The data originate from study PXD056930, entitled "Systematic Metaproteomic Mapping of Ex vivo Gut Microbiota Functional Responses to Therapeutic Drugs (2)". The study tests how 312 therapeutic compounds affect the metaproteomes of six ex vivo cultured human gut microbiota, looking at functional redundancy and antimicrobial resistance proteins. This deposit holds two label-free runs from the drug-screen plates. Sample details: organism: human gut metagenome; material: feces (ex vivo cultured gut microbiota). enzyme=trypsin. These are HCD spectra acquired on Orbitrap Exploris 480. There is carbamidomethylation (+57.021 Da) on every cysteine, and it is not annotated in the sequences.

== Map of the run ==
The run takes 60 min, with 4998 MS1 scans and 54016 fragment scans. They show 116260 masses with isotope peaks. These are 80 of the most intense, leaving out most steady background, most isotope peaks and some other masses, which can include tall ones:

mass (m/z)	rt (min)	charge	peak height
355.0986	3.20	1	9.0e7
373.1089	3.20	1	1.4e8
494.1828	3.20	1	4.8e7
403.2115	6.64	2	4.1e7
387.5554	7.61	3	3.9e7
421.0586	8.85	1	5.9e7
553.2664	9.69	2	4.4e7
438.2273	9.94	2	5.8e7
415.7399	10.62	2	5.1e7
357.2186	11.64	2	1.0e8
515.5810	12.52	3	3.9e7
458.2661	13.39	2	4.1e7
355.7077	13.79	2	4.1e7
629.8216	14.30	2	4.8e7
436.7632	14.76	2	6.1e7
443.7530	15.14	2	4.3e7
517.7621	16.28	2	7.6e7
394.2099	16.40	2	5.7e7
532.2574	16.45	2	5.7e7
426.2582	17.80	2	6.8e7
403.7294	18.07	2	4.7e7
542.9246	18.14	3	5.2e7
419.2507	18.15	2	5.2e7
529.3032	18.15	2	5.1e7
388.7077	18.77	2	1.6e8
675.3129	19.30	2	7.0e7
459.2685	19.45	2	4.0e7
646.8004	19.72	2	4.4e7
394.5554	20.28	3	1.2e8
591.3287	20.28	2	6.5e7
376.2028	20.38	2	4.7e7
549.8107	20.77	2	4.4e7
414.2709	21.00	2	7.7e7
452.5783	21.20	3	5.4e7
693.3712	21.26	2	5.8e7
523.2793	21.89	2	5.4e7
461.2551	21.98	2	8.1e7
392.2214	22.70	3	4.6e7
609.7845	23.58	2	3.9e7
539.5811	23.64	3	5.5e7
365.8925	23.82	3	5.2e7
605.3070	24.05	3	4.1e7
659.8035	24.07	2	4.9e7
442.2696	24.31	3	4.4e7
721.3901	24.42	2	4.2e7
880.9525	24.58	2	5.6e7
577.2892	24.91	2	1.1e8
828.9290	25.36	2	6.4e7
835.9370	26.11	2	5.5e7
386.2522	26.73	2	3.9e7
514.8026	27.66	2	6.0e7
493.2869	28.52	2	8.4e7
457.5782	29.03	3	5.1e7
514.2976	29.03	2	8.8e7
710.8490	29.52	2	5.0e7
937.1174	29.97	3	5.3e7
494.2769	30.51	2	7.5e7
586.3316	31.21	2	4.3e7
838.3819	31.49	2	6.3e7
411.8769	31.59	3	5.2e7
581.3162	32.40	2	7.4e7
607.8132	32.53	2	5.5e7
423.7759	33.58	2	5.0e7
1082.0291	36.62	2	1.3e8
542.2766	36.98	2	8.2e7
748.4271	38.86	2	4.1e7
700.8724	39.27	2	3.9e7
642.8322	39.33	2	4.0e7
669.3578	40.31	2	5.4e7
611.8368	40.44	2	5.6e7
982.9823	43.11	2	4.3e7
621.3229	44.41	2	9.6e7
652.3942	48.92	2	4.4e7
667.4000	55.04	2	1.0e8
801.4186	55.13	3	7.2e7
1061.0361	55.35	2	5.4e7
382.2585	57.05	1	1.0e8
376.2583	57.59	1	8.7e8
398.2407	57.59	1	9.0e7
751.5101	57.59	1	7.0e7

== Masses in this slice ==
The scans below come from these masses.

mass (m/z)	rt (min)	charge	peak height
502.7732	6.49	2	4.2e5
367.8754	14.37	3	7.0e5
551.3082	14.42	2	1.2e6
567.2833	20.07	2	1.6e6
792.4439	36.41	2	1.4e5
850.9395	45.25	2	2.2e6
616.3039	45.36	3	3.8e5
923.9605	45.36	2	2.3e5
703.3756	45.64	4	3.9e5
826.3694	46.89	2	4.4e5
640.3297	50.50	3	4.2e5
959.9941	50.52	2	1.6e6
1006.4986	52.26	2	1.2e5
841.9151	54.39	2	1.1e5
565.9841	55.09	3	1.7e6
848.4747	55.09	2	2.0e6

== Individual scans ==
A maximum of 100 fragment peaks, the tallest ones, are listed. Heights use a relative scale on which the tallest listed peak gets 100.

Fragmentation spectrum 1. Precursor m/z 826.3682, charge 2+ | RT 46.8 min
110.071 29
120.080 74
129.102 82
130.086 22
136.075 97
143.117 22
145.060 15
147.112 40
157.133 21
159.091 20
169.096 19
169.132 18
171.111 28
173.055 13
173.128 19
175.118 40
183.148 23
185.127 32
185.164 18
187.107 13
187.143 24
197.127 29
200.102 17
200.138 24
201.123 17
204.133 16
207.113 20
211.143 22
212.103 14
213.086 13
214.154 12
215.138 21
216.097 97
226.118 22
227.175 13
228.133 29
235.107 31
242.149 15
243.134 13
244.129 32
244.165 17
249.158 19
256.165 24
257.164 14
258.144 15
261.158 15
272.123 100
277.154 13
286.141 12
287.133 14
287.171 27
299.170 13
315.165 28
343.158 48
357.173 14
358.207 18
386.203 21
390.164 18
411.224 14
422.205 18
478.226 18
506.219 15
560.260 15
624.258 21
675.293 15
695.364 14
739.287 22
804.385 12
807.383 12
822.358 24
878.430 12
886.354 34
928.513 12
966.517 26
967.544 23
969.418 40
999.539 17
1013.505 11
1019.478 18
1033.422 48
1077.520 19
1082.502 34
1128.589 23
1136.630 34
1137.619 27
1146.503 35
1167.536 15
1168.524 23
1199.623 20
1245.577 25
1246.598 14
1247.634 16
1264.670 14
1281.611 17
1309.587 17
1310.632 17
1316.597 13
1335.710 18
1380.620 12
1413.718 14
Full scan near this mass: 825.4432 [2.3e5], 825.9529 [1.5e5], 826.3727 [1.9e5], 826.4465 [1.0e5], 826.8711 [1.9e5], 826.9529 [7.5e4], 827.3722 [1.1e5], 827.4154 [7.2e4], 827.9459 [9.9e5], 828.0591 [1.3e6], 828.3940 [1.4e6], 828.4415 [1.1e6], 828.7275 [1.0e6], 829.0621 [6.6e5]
Possible identities:
1. DGVAYLFFDSDM[+15.9949]QK, probability 99%
Peak labels:
- 147.112: y(1) +K
- 422.205: y(3) +M[+15.9949]Q
- 624.258: y(5) +SD
- 739.287: y(6) +D
- 886.354: y(7) +F
- 1033.422: y(8) +F
- 1146.503: y(9) +L
- 1309.587: y(10) +Y
- 1380.620: y(11) +A
- 173.055: b(2) +DG
- 272.123: b(3) +V
- 343.158: b(4) +A
- 506.219: b(5) +Y
- 129.102: y(1)-H2O
- 130.086: y(1)-NH3
- 258.144: y(2)-NH3
- 358.207: y(3)-CH4SO
- 560.260: y(5)-CH4SO
- 675.293: y(6)-CH4SO
- 822.358: y(7)-CH4SO
- 969.418: y(8)-CH4SO
- 1082.502: y(9)-CH4SO
- 1245.577: y(10)-CH4SO
- 145.060: a(2)
- 244.129: a(3)
- 315.165: a(4)
- 478.226: a(5)
- 228.133: int GVA
- 120.080: F immonium
- 136.075: Y immonium

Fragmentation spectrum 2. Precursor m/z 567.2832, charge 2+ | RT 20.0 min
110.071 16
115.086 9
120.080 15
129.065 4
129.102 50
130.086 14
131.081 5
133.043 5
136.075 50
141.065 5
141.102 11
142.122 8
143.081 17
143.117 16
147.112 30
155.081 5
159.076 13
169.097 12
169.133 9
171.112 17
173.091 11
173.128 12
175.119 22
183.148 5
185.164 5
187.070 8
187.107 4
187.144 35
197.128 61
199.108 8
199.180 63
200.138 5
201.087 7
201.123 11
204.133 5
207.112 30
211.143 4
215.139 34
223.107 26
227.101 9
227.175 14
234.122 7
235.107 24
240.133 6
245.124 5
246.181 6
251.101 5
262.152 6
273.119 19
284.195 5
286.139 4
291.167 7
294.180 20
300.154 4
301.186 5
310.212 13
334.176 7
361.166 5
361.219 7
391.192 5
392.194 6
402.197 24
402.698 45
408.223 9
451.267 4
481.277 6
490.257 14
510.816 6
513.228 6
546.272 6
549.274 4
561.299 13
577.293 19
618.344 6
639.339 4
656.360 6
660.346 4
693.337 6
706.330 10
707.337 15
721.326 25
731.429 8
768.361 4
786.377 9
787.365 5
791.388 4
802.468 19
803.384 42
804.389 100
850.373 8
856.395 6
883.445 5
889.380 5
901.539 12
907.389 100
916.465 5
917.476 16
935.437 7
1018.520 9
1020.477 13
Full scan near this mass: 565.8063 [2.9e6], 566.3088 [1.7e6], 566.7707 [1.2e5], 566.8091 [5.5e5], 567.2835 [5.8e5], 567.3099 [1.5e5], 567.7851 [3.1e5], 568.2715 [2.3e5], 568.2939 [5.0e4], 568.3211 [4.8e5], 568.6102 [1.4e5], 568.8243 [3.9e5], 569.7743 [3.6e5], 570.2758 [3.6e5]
Possible identities:
1. LLGECAEVSR, probability 99%
Peak labels:
- 175.119: y(1) +R
- 262.152: y(2) +S
- 361.219: y(3) +V
- 490.257: y(4) +E
- 561.299: y(5) +A
- 721.326: y(6) +C
- 361.166: y(6)++
- 850.373: y(7) +E
- 907.389: y(8) +G
- 1020.477: y(9) +L
- 227.175: b(2) +LL
- 284.195: b(3) +G
- 245.124: y(2)-NH3
- 889.380: y(8)-H2O
- 199.180: a(2)
- 300.154: int LGE
- 133.043: C(cam) immonium
Likely also present: ITLPEGTQSGK [z=2] - y(1) 147.112, y(2) 204.133, b(2) 215.139, y(3) 291.167, y(6) 577.293, y(7) 706.330, y(8) 803.384

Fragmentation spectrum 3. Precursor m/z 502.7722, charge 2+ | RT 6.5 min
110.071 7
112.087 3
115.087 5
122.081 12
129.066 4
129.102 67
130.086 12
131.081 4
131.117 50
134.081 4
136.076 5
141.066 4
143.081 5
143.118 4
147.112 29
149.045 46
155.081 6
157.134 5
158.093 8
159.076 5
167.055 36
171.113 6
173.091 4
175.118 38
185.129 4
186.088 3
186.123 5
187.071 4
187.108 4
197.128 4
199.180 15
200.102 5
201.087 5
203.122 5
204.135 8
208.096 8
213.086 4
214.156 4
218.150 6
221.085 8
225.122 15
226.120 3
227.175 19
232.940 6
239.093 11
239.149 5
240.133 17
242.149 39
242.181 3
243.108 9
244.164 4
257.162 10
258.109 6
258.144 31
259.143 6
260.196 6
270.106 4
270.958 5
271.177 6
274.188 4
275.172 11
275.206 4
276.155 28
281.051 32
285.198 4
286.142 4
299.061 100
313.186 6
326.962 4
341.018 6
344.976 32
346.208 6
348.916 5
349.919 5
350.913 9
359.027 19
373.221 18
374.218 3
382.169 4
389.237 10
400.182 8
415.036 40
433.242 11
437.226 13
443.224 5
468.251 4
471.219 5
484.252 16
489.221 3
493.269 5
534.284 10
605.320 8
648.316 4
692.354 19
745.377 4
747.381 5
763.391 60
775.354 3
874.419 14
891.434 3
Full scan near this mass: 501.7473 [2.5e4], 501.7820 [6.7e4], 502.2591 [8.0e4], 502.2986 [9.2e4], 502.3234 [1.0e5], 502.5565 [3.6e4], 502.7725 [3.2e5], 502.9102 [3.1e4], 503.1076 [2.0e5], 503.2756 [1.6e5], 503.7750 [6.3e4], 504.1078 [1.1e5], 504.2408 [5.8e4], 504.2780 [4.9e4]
Possible identities:
1. LQASATSAQK, probability 99%
Peak labels:
- 147.112: y(1) +K
- 275.172: y(2) +Q
- 346.208: y(3) +A
- 433.242: y(4) +S
- 534.284: y(5) +T
- 605.320: y(6) +A
- 692.354: y(7) +S
- 763.391: y(8) +A
- 242.149: b(2) +LQ
- 313.186: b(3) +A
- 129.102: y(1)-H2O
- 130.086: y(1)-NH3
- 257.162: y(2)-H2O
- 258.144: y(2)-NH3
- 745.377: y(8)-H2O
- 874.419: y(9)-NH3
- 437.226: y(9)-H2O++
- 225.122: b(2)-NH3
- 214.156: a(2)

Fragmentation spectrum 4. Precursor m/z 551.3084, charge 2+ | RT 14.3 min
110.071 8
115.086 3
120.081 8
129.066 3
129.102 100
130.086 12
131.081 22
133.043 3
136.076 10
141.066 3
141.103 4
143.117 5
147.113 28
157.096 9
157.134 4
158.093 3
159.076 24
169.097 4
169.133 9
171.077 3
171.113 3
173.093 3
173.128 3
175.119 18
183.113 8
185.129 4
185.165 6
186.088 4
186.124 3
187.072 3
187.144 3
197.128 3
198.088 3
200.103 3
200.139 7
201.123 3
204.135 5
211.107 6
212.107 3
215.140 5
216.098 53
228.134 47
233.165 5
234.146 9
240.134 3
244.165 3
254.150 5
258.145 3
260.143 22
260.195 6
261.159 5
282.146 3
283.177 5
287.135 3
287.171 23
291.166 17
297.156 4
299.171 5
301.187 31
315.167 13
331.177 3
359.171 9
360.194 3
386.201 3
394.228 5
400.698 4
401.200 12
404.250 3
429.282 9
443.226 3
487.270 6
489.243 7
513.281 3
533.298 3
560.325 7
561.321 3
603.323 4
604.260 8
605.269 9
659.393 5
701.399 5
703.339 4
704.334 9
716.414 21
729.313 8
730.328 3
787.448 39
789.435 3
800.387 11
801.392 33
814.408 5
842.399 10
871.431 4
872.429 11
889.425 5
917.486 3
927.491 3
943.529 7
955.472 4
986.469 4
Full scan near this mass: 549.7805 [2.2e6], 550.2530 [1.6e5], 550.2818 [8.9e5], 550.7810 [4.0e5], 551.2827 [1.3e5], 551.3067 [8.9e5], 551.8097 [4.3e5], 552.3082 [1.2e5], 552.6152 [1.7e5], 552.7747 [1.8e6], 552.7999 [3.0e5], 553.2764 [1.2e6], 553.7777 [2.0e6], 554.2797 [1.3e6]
Possible identities:
1. SAGVAGVMKPGK, probability 99%
Peak labels:
- 147.113: y(1) +K
- 204.135: y(2) +G
- 301.187: y(3) +P
- 429.282: y(4) +K
- 560.325: y(5) +M
- 659.393: y(6) +V
- 716.414: y(7) +G
- 787.448: y(8) +A
- 394.228: y(8)++
- 159.076: b(2) +SA
- 216.098: b(3) +G
- 315.167: b(4) +V
- 386.201: b(5) +A
- 443.226: b(6) +G
- 129.102: y(1)-H2O
- 130.086: y(1)-NH3
- 186.124: y(2)-H2O
- 283.177: y(3)-H2O
- 141.066: b(2)-H2O
- 198.088: b(3)-H2O
- 297.156: b(4)-H2O
- 131.081: a(2)
- 287.171: a(4)
Likely also present: LNAPVDEQGR [z=2] - y(1) 175.119, b(2) 228.134, b(3) 299.171, y(4) 489.243, y(6) 703.339, y(7) 800.387, y(8) 871.431

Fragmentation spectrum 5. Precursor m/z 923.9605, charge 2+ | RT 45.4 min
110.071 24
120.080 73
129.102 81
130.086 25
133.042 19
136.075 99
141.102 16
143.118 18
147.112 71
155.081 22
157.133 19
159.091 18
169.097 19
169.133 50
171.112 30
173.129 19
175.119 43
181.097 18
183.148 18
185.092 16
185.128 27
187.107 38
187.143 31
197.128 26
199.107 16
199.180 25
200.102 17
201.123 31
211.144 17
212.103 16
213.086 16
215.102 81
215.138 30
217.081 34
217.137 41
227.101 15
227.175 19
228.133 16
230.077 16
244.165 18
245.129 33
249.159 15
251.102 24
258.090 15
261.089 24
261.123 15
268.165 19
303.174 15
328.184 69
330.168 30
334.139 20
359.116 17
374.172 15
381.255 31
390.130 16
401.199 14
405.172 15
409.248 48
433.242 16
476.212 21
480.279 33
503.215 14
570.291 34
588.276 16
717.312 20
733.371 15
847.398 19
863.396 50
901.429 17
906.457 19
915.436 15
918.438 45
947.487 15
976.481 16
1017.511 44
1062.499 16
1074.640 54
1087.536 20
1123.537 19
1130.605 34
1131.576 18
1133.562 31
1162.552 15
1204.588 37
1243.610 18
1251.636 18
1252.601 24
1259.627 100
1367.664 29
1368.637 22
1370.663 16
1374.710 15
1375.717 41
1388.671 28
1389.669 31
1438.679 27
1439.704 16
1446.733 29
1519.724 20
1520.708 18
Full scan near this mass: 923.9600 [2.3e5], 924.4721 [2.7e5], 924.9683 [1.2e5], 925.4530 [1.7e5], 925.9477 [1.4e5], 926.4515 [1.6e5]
Possible identities:
1. DVLMEEIVANYHANTK, probability 90%
Peak labels:
- 147.112: y(1) +K
- 433.242: y(4) +ANT
- 570.291: y(5) +H
- 733.371: y(6) +Y
- 847.398: y(7) +N
- 918.438: y(8) +A
- 1017.511: y(9) +V
- 1130.605: y(10) +I
- 1259.627: y(11) +E
- 1388.671: y(12) +E
- 1519.724: y(13) +M
- 215.102: b(2) +DV
- 328.184: b(3) +L
- 588.276: b(5) +ME
- 717.312: b(6) +E
- 129.102: y(1)-H2O
- 130.086: y(1)-NH3
- 901.429: y(8)-NH3
- 1370.663: y(12)-H2O
- 187.107: a(2)
- 915.436: prec-NH3++
- 374.172: int LME
- 390.130: int MEE
- 503.215: int LMEE
- 110.071: H immonium
- 136.075: Y immonium
- 1389.669: y(12) isotope

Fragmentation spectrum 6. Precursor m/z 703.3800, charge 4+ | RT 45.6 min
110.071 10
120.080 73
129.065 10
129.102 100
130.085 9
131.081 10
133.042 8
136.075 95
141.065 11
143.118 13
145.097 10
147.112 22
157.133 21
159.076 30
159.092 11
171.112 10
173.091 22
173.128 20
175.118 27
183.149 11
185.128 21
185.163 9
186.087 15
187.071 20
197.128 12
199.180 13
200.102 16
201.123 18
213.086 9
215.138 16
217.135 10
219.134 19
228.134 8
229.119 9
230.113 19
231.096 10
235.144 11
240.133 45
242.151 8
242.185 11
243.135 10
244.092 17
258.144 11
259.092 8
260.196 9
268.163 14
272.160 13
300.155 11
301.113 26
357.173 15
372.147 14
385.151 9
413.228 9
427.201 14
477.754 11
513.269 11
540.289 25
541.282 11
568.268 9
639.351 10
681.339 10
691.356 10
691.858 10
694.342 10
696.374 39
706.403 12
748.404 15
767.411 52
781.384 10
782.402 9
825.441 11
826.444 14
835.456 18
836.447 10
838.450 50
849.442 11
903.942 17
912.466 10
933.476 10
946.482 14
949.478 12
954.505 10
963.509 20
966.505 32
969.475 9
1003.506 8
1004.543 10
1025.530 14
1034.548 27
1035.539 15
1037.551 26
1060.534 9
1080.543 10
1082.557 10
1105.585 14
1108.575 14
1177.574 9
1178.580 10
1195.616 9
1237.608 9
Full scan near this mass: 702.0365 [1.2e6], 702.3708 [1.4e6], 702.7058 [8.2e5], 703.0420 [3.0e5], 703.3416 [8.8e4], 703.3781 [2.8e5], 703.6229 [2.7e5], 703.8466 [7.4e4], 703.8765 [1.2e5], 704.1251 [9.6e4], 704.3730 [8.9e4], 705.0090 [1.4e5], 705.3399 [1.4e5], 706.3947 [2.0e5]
Possible identities:
1. GTVYSLALKAPLTEEEAAQAAGVLHDR, probability 90%
Peak labels:
- 175.118: y(1) +R
- 427.201: y(3) +HD
- 540.289: y(4) +L
- 639.351: y(5) +V
- 696.374: y(6) +G
- 767.411: y(7) +A
- 838.450: y(8) +A
- 966.505: y(9) +Q
- 1037.551: y(10) +A
- 1108.575: y(11) +A
- 1237.608: y(12) +E
- 903.942: y(17)++
- 1003.506: y(19)++ +KA
- 1195.616: y(23)++
- 159.076: b(2) +GT
- 258.144: b(3) +V
- 949.478: y(9)-NH3
- 141.065: b(2)-H2O
- 240.133: b(3)-H2O
- 131.081: a(2)
- 200.102: int AAG
- 228.134: int AGV
- 272.160: int SLA
- 110.071: H immonium
- 136.075: Y immonium
Likely also present: DANAAQEAFDILK [z=2] - y(1) 147.112, b(2) 187.071, y(2) 260.196, b(3) 301.113, b(4) 372.147, y(6) 706.403, y(7) 835.456, y(8) 963.509, y(9) 1034.548, y(10) 1105.585

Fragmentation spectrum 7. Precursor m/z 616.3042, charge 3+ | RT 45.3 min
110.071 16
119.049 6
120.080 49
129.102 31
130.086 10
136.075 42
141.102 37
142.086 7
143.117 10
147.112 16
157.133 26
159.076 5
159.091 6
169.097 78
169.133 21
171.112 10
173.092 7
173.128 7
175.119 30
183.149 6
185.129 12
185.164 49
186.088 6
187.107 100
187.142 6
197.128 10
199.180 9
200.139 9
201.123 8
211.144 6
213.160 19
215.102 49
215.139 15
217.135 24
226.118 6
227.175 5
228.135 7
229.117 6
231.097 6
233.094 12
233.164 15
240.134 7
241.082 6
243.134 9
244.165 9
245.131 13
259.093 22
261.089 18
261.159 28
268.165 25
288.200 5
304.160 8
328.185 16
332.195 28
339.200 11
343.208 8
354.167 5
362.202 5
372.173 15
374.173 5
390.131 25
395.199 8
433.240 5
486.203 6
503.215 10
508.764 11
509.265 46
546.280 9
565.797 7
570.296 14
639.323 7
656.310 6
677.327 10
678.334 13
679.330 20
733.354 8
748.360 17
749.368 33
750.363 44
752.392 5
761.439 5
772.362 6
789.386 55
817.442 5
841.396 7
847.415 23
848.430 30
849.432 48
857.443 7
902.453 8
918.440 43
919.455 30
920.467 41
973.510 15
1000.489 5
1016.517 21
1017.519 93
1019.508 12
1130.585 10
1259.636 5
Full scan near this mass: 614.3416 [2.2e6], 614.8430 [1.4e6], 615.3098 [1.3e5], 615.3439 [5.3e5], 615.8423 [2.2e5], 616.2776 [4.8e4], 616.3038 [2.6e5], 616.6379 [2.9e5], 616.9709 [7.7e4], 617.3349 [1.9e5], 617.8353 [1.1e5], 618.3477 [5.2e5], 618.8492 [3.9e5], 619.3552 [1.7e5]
Same neutral mass as scan 5, in a different charge state and at about the same time. The peaks in common include that scan's y(4), y(5), y(6), y(7), y(8), y(9), y(10) and y(11).
Possible identities:
1. DVLMEEIVANYHANTK, probability 99%
Peak labels:
- 147.112: y(1) +K
- 362.202: y(3) +NT
- 433.240: y(4) +A
- 570.296: y(5) +H
- 733.354: y(6) +Y
- 847.415: y(7) +N
- 918.440: y(8) +A
- 1017.519: y(9) +V
- 509.265: y(9)++
- 1130.585: y(10) +I
- 565.797: y(10)++
- 1259.636: y(11) +E
- 215.102: b(2) +DV
- 328.185: b(3) +L
- 1000.489: b(9)
- 129.102: y(1)-H2O
- 130.086: y(1)-NH3
- 173.092: y(3)-NH3++
- 857.443: y(15)-H2O++
- 187.107: a(2)
- 354.167: int EEI-H2O
- 372.173: int EEI
- 374.173: int LME
- 390.131: int MEE
- 503.215: int LMEE
- 110.071: H immonium
- 136.075: Y immonium

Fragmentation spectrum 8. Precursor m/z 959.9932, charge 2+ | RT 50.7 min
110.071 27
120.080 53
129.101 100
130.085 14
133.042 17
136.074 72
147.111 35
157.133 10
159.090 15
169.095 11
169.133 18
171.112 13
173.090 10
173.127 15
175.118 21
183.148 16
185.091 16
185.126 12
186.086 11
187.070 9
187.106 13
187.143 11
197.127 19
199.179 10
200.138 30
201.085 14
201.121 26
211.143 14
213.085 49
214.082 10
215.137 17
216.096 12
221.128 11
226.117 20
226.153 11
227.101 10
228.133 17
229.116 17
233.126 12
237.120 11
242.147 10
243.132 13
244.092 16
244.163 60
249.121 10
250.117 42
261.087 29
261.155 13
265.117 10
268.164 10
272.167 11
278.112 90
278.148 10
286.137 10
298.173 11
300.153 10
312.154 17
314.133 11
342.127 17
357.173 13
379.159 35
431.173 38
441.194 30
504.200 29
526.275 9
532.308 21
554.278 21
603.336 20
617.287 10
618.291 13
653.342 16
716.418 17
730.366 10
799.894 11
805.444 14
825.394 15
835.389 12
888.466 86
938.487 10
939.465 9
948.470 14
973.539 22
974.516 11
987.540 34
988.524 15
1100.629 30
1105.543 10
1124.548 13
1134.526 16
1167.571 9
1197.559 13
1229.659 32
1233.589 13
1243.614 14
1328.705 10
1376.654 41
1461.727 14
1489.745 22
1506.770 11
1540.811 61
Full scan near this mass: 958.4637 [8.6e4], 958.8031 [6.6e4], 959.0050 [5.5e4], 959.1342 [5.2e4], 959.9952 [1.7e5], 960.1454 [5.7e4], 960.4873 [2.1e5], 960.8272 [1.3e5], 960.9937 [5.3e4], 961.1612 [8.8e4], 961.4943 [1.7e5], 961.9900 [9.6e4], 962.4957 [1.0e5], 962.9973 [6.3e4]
Possible identities:
1. NYTPDVELVGDIAGTLNK, probability 99%
Peak labels:
- 147.111: y(1) +K
- 261.155: y(2) +N
- 532.308: y(5) +GTL
- 603.336: y(6) +A
- 716.418: y(7) +I
- 888.466: y(9) +GD
- 987.540: y(10) +V
- 1100.629: y(11) +L
- 1229.659: y(12) +E
- 1540.811: y(15) +PDV
- 278.112: b(2) +NY
- 379.159: b(3) +T
- 129.101: y(1)-H2O
- 130.085: y(1)-NH3
- 261.087: b(2)-NH3
- 250.117: a(2)
- 242.147: int IAG
- 286.137: int GDI
- 300.153: int DIA
- 312.154: int PDV
- 314.133: int TPD
- 357.173: int GDIA
- 441.194: int PDVE
- 554.278: int PDVEL
- 653.342: int PDVELV
- 136.074: Y immonium

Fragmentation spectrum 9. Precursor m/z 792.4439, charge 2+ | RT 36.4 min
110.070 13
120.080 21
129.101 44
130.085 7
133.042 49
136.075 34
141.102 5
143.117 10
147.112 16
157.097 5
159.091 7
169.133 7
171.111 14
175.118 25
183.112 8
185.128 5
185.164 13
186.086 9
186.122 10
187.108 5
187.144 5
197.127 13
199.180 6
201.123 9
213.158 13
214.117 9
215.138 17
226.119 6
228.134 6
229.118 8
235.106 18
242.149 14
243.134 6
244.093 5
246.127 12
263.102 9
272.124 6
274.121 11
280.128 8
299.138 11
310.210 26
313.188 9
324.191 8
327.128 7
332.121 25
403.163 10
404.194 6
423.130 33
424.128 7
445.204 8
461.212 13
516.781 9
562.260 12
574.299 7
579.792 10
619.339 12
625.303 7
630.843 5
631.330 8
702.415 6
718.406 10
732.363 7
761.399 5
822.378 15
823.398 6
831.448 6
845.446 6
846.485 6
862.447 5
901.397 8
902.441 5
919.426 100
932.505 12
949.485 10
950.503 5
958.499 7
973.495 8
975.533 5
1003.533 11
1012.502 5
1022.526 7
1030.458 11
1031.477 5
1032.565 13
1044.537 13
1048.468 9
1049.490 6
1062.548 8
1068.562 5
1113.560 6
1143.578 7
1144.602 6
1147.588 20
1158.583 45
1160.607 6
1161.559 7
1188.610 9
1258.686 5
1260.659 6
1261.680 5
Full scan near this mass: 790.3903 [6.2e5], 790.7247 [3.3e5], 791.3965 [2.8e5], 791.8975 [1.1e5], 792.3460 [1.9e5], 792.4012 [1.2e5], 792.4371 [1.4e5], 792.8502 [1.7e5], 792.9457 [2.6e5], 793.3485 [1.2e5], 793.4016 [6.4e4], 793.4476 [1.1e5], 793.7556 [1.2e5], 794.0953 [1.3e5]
Possible identities:
1. LVVEVAQLTGDNVAR, probability 90%
Peak labels:
- 175.118: y(1) +R
- 574.299: y(5)
- 732.363: y(7) +TG
- 845.446: y(8) +L
- 973.495: y(9) +Q
- 1044.537: y(10) +A
- 213.158: b(2) +LV
- 185.164: a(2)

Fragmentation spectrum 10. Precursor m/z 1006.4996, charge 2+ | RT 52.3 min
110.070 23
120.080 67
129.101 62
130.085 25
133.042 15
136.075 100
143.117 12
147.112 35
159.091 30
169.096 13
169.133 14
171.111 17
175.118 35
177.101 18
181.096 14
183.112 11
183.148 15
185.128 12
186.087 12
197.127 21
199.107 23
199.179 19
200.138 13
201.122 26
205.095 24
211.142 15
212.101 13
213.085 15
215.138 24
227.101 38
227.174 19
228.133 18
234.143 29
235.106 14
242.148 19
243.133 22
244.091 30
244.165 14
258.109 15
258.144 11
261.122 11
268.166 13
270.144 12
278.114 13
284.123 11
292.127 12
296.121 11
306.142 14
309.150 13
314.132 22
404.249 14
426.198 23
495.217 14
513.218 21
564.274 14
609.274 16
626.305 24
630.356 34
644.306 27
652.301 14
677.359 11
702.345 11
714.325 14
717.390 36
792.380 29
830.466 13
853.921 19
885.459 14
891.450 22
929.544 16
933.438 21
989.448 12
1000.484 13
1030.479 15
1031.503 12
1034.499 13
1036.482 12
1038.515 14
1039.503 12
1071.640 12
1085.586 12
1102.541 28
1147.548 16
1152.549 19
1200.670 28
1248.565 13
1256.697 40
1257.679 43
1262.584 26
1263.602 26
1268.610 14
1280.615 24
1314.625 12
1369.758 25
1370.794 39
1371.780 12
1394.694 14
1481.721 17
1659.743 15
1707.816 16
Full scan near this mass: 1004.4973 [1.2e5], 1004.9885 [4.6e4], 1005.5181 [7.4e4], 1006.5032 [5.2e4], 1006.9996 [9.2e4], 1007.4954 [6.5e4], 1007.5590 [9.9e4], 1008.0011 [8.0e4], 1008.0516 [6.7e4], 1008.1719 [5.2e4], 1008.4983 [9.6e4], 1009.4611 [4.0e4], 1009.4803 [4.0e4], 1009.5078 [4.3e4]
Possible identities:
1. GFTPESIQNFVDLCGISK, probability 90%
Peak labels:
- 147.112: y(1) +K
- 234.143: y(2) +S
- 404.249: y(4) +GI
- 564.274: y(5) +C
- 677.359: y(6) +L
- 792.380: y(7) +D
- 891.450: y(8) +V
- 1038.515: y(9) +F
- 1152.549: y(10) +N
- 1280.615: y(11) +Q
- 853.921: y(15)++
- 205.095: b(2) +GF
- 306.142: b(3) +T
- 129.101: y(1)-H2O
- 130.085: y(1)-NH3
- 1262.584: y(11)-H2O
- 1263.602: y(11)-NH3
- 714.325: b(7)-H2O
- 177.101: a(2)
- 120.080: F immonium
- 133.042: C(cam) immonium
Likely also present: ENVTSIIGNGVVLSPAALMK [z=2] - b(2) 244.091, y(6) 630.356, y(7) 717.390, y(9) 929.544, y(13) 1256.697

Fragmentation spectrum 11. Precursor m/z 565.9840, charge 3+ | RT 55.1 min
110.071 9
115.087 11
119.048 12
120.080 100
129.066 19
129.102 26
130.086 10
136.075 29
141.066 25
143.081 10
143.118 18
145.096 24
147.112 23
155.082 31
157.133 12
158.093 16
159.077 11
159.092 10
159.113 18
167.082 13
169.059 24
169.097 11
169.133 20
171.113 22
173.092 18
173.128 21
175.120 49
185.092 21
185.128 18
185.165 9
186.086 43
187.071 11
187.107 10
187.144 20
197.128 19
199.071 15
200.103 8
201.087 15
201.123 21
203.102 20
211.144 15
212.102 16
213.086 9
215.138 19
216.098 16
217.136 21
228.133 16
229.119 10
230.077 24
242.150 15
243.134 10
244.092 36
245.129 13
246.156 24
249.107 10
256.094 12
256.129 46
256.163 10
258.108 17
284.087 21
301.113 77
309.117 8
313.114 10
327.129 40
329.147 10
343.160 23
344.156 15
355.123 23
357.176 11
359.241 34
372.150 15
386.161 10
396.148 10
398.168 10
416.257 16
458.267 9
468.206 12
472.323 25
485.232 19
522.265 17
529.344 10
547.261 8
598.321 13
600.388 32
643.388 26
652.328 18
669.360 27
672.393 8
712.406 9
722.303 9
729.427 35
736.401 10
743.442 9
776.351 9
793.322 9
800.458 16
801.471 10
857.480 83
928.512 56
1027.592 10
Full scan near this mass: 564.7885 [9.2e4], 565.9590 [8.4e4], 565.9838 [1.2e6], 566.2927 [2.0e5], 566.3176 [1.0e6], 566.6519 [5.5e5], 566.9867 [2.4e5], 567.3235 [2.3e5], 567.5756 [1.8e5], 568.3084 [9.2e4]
Possible identities:
1. NEVAALAVAGAEQILAR, probability 99%
Peak labels:
- 175.120: y(1) +R
- 246.156: y(2) +A
- 359.241: y(3) +L
- 472.323: y(4) +I
- 600.388: y(5) +Q
- 729.427: y(6) +E
- 800.458: y(7) +A
- 857.480: y(8) +G
- 928.512: y(9) +A
- 1027.592: y(10) +V
- 244.092: b(2) +NE
- 343.160: b(3) +V
- 485.232: b(5) +AA
- 598.321: b(6) +L
- 669.360: b(7) +A
- 158.093: y(1)-NH3
- 712.406: y(6)-NH3
- 468.206: b(5)-NH3
- 652.328: b(7)-NH3
- 216.098: a(2)
- 200.103: int AGA
- 228.133: int VAG
- 242.150: int VAA
- 256.163: int AAL
- 258.108: int GAE
- 329.147: int AEQ

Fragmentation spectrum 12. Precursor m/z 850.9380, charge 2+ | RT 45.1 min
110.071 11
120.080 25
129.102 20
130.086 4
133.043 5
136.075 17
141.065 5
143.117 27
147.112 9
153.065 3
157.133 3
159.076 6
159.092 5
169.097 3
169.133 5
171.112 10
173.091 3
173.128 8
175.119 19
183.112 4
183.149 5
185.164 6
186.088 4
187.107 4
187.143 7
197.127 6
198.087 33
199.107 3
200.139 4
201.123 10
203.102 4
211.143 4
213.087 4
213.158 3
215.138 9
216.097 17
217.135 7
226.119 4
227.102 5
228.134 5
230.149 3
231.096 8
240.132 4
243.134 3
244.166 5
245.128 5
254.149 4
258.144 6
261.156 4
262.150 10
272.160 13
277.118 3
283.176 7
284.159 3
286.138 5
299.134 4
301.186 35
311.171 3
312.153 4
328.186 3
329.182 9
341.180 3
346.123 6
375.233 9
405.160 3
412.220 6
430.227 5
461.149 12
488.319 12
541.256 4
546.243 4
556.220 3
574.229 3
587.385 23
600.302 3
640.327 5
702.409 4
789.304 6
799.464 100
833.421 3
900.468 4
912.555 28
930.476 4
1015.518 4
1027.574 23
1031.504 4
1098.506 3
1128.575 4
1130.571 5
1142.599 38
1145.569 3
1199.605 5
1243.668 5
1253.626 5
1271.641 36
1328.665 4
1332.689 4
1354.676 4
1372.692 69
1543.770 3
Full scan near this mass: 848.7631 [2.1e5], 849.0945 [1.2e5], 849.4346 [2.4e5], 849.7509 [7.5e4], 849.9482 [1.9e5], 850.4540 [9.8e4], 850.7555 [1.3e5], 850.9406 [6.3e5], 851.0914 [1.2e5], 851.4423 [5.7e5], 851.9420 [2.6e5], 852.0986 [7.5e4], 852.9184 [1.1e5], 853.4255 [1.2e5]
Possible identities:
1. ASGITEDDIPDVLLSR, probability 99%
Peak labels:
- 175.119: y(1) +R
- 262.150: y(2) +S
- 375.233: y(3) +L
- 488.319: y(4) +L
- 587.385: y(5) +V
- 702.409: y(6) +D
- 799.464: y(7) +P
- 912.555: y(8) +I
- 1027.574: y(9) +D
- 1142.599: y(10) +D
- 1271.641: y(11) +E
- 1372.692: y(12) +T
- 159.076: b(2) +AS
- 216.097: b(3) +G
- 329.182: b(4) +I
- 430.227: b(5) +T
- 1253.626: y(11)-H2O
- 1354.676: y(12)-H2O
- 141.065: b(2)-H2O
- 198.087: b(3)-H2O
- 311.171: b(4)-H2O
- 412.220: b(5)-H2O
- 541.256: b(6)-H2O
- 301.186: a(4)
- 143.117: int GI-CO
- 171.112: int GI
- 173.128: int LS-CO
- 183.112: int LS-H2O
- 183.149: int IP-CO
- 185.164: int VL-CO
- 187.143: int IT-CO
- 197.127: int IT-H2O
- 201.123: int LS
- 203.102: int TE-CO
- 211.143: int IP
- 213.087: int PD
- 213.158: int VL
- 215.138: int IT
- 231.096: int TE
- 240.132: int SGI-H2O
- 254.149: int GIT-H2O
- 258.144: int SGI
- 272.160: int GIT
- 312.153: int PDV
- 328.186: int DVL
- 346.123: int TED
- 461.149: int TEDD

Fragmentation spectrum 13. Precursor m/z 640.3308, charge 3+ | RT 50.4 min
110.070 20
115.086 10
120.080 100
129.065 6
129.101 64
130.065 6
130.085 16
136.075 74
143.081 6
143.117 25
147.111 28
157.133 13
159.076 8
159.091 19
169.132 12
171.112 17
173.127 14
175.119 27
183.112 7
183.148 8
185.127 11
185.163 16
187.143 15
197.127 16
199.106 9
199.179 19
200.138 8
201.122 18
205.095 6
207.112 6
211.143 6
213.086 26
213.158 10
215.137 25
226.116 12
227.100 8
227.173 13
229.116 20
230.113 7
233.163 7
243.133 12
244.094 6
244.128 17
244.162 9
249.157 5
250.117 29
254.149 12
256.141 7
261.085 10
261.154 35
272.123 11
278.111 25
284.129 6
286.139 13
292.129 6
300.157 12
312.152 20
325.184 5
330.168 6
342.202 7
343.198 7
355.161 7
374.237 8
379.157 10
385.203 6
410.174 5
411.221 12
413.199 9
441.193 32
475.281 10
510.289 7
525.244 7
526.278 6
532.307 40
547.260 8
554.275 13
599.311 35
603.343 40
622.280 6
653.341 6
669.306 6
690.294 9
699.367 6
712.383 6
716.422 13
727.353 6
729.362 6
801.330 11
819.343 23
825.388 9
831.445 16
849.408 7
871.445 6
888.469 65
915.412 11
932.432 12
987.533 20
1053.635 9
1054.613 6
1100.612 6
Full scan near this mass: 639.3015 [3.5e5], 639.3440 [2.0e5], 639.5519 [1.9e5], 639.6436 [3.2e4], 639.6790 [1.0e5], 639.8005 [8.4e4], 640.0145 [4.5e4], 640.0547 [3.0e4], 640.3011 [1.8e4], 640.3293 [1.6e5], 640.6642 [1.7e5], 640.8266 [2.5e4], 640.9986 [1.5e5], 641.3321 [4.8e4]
Same neutral mass as scan 8, in a different charge state and at about the same time. Recurring here: scan 8's y(1), y(2), y(5), y(6), y(7), y(9), y(10) and y(11).
Possible identities:
1. NYTPDVELVGDIAGTLNK, probability 99%
Peak labels:
- 147.111: y(1) +K
- 261.154: y(2) +N
- 374.237: y(3) +L
- 475.281: y(4) +T
- 532.307: y(5) +G
- 603.343: y(6) +A
- 716.422: y(7) +I
- 831.445: y(8) +D
- 888.469: y(9) +G
- 987.533: y(10) +V
- 1100.612: y(11) +L
- 278.111: b(2) +NY
- 379.157: b(3) +T
- 690.294: b(6) +PDV
- 819.343: b(7) +E
- 932.432: b(8) +L
- 129.101: y(1)-H2O
- 130.085: y(1)-NH3
- 244.128: y(2)-NH3
- 871.445: y(9)-NH3
- 261.085: b(2)-NH3
- 801.330: b(7)-H2O
- 915.412: b(8)-NH3
- 250.117: a(2)
- 230.113: int AGT
- 272.123: int VGD
- 286.139: int GDI
- 312.152: int PDV
- 385.203: int LVGD
- 413.199: int TPDV
- 441.193: int PDVE
- 554.275: int PDVEL
- 653.341: int PDVELV
- 136.075: Y immonium

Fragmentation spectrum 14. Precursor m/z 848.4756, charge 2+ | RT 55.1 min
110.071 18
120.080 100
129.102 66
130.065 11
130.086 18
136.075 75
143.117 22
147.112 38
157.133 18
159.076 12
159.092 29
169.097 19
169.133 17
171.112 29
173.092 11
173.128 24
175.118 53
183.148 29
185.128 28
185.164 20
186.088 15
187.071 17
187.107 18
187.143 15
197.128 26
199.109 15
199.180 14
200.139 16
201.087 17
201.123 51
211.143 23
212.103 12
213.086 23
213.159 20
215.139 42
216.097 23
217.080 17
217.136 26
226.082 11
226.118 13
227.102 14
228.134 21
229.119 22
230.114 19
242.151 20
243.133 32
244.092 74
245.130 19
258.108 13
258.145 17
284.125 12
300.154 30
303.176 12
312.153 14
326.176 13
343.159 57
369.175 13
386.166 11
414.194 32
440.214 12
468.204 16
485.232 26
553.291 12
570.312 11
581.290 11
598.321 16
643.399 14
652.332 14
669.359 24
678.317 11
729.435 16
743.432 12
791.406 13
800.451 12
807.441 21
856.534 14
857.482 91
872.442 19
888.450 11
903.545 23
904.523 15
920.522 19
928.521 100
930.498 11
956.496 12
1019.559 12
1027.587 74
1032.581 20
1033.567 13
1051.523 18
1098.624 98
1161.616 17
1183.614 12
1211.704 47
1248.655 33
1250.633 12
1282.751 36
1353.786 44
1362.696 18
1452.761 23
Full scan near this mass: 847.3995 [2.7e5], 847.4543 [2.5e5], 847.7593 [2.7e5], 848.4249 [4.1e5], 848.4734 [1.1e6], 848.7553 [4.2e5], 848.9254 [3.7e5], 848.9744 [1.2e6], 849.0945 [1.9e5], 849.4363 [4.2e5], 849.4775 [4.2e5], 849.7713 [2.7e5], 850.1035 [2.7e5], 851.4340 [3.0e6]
Same neutral mass as scan 11, at another charge and at about the same time. Shared peaks include that scan's b(6), b(7), y(1), y(6), y(7), y(8), y(9) and y(10).
Possible identities:
1. NEVAALAVAGAEQILAR, probability 99%
Peak labels:
- 175.118: y(1) +R
- 729.435: y(6)
- 800.451: y(7) +A
- 857.482: y(8) +G
- 928.521: y(9) +A
- 1027.587: y(10) +V
- 1098.624: y(11) +A
- 1211.704: y(12) +L
- 1282.751: y(13) +A
- 1353.786: y(14) +A
- 244.092: b(2) +NE
- 343.159: b(3) +V
- 414.194: b(4) +A
- 485.232: b(5) +A
- 598.321: b(6) +L
- 669.359: b(7) +A
- 226.082: b(2)-H2O
- 468.204: b(5)-NH3
- 581.290: b(6)-NH3
- 652.332: b(7)-NH3
- 216.097: a(2)
- 228.134: int VAG
- 242.151: int VAA
- 258.108: int GAE
- 300.154: int EVA
- 386.166: int GAEQ

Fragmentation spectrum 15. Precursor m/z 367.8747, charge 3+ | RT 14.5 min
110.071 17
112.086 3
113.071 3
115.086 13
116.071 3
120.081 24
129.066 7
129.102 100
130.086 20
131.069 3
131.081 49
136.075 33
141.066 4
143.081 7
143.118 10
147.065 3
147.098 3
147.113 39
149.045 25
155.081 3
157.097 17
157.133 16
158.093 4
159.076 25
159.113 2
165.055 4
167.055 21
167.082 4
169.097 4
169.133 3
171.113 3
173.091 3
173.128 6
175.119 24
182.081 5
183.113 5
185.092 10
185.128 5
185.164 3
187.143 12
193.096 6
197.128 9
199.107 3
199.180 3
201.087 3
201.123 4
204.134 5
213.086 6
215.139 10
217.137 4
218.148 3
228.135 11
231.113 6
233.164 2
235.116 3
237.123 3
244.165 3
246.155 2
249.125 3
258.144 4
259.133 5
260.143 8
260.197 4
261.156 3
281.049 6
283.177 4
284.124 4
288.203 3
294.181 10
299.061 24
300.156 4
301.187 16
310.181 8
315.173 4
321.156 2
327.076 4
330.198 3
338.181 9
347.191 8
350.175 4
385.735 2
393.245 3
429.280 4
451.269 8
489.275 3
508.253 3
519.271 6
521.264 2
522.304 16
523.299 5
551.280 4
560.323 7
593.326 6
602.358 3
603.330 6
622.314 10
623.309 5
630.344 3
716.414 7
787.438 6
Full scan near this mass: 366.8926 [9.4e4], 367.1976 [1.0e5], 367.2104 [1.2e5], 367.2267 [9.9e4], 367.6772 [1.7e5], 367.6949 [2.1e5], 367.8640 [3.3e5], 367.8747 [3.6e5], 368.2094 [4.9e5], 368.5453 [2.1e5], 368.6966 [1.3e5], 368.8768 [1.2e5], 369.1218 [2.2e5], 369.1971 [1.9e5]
The same neutral mass as scan 4, in a different charge state and at about the same time. Shared peaks include that scan's b(2), y(1), y(2), y(3), y(4), y(5) and y(7).
Possible identities:
1. SAGVAGVMKPGK, probability 99%
Peak labels:
- 147.113: y(1) +K
- 204.134: y(2) +G
- 301.187: y(3) +P
- 429.280: y(4) +K
- 560.323: y(5) +M
- 330.198: y(6)++ +V
- 716.414: y(7) +G
- 159.076: b(2) +SA
- 129.102: y(1)-H2O
- 130.086: y(1)-NH3
- 283.177: y(3)-H2O
- 141.066: b(2)-H2O
- 131.081: a(2)
- 228.135: int AGV

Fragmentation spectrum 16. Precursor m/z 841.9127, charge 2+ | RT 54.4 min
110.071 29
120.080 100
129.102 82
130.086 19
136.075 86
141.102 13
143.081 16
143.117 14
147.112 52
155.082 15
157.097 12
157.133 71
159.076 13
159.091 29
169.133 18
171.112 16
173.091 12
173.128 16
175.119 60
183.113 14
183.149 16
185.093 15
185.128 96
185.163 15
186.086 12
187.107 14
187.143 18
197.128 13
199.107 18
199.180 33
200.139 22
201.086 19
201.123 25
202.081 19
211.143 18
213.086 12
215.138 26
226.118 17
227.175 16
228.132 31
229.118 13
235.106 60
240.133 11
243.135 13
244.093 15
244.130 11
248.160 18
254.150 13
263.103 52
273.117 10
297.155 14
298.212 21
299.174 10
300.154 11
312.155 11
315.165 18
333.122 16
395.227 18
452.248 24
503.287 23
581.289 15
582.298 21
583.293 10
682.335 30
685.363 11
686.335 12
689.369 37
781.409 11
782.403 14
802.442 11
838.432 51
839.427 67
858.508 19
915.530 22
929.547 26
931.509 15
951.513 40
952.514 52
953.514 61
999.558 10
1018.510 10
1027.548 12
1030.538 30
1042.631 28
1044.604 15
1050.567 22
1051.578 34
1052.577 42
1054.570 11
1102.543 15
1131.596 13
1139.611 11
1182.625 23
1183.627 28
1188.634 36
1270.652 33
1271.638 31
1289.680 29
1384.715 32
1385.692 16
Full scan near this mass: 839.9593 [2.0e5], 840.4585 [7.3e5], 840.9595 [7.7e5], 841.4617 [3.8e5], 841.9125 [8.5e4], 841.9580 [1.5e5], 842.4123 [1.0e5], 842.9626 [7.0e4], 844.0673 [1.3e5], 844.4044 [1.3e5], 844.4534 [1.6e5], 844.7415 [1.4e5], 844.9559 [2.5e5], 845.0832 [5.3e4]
Possible identities:
1. DFMTGTDLLWQTVR, probability 99%
Peak labels:
- 175.119: y(1) +R
- 503.287: y(4) +QTV
- 689.369: y(5) +W
- 802.442: y(6) +L
- 915.530: y(7) +L
- 1131.596: y(9) +TD
- 1188.634: y(10) +G
- 1289.680: y(11) +T
- 263.103: b(2) +DF
- 235.106: a(2)
- 120.080: F immonium
- 159.091: W immonium
Likely also present: ALLNSMVIGVTEGFTK [z=2] - y(1) 147.112, b(2) 185.128, y(2) 248.160, b(3) 298.212, y(3) 395.227, y(4) 452.248, y(5) 581.289, y(6) 682.335, y(7) 781.409, y(9) 951.513

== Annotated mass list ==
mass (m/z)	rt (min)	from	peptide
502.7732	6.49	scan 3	LQASATSAQK
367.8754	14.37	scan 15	SAGVAGVMKPGK
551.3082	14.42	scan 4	SAGVAGVMKPGK
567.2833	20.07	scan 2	LLGECAEVSR
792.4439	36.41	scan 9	LVVEVAQLTGDNVAR
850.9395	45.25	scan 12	ASGITEDDIPDVLLSR
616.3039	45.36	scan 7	DVLMEEIVANYHANTK
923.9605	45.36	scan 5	DVLMEEIVANYHANTK
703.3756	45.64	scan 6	GTVYSLALKAPLTEEEAAQAAGVLHDR
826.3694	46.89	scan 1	DGVAYLFFDSDM[+15.9949]QK
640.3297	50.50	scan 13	NYTPDVELVGDIAGTLNK
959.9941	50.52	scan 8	NYTPDVELVGDIAGTLNK
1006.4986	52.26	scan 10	GFTPESIQNFVDLCGISK
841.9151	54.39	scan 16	DFMTGTDLLWQTVR
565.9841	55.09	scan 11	NEVAALAVAGAEQILAR
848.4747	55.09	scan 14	NEVAALAVAGAEQILAR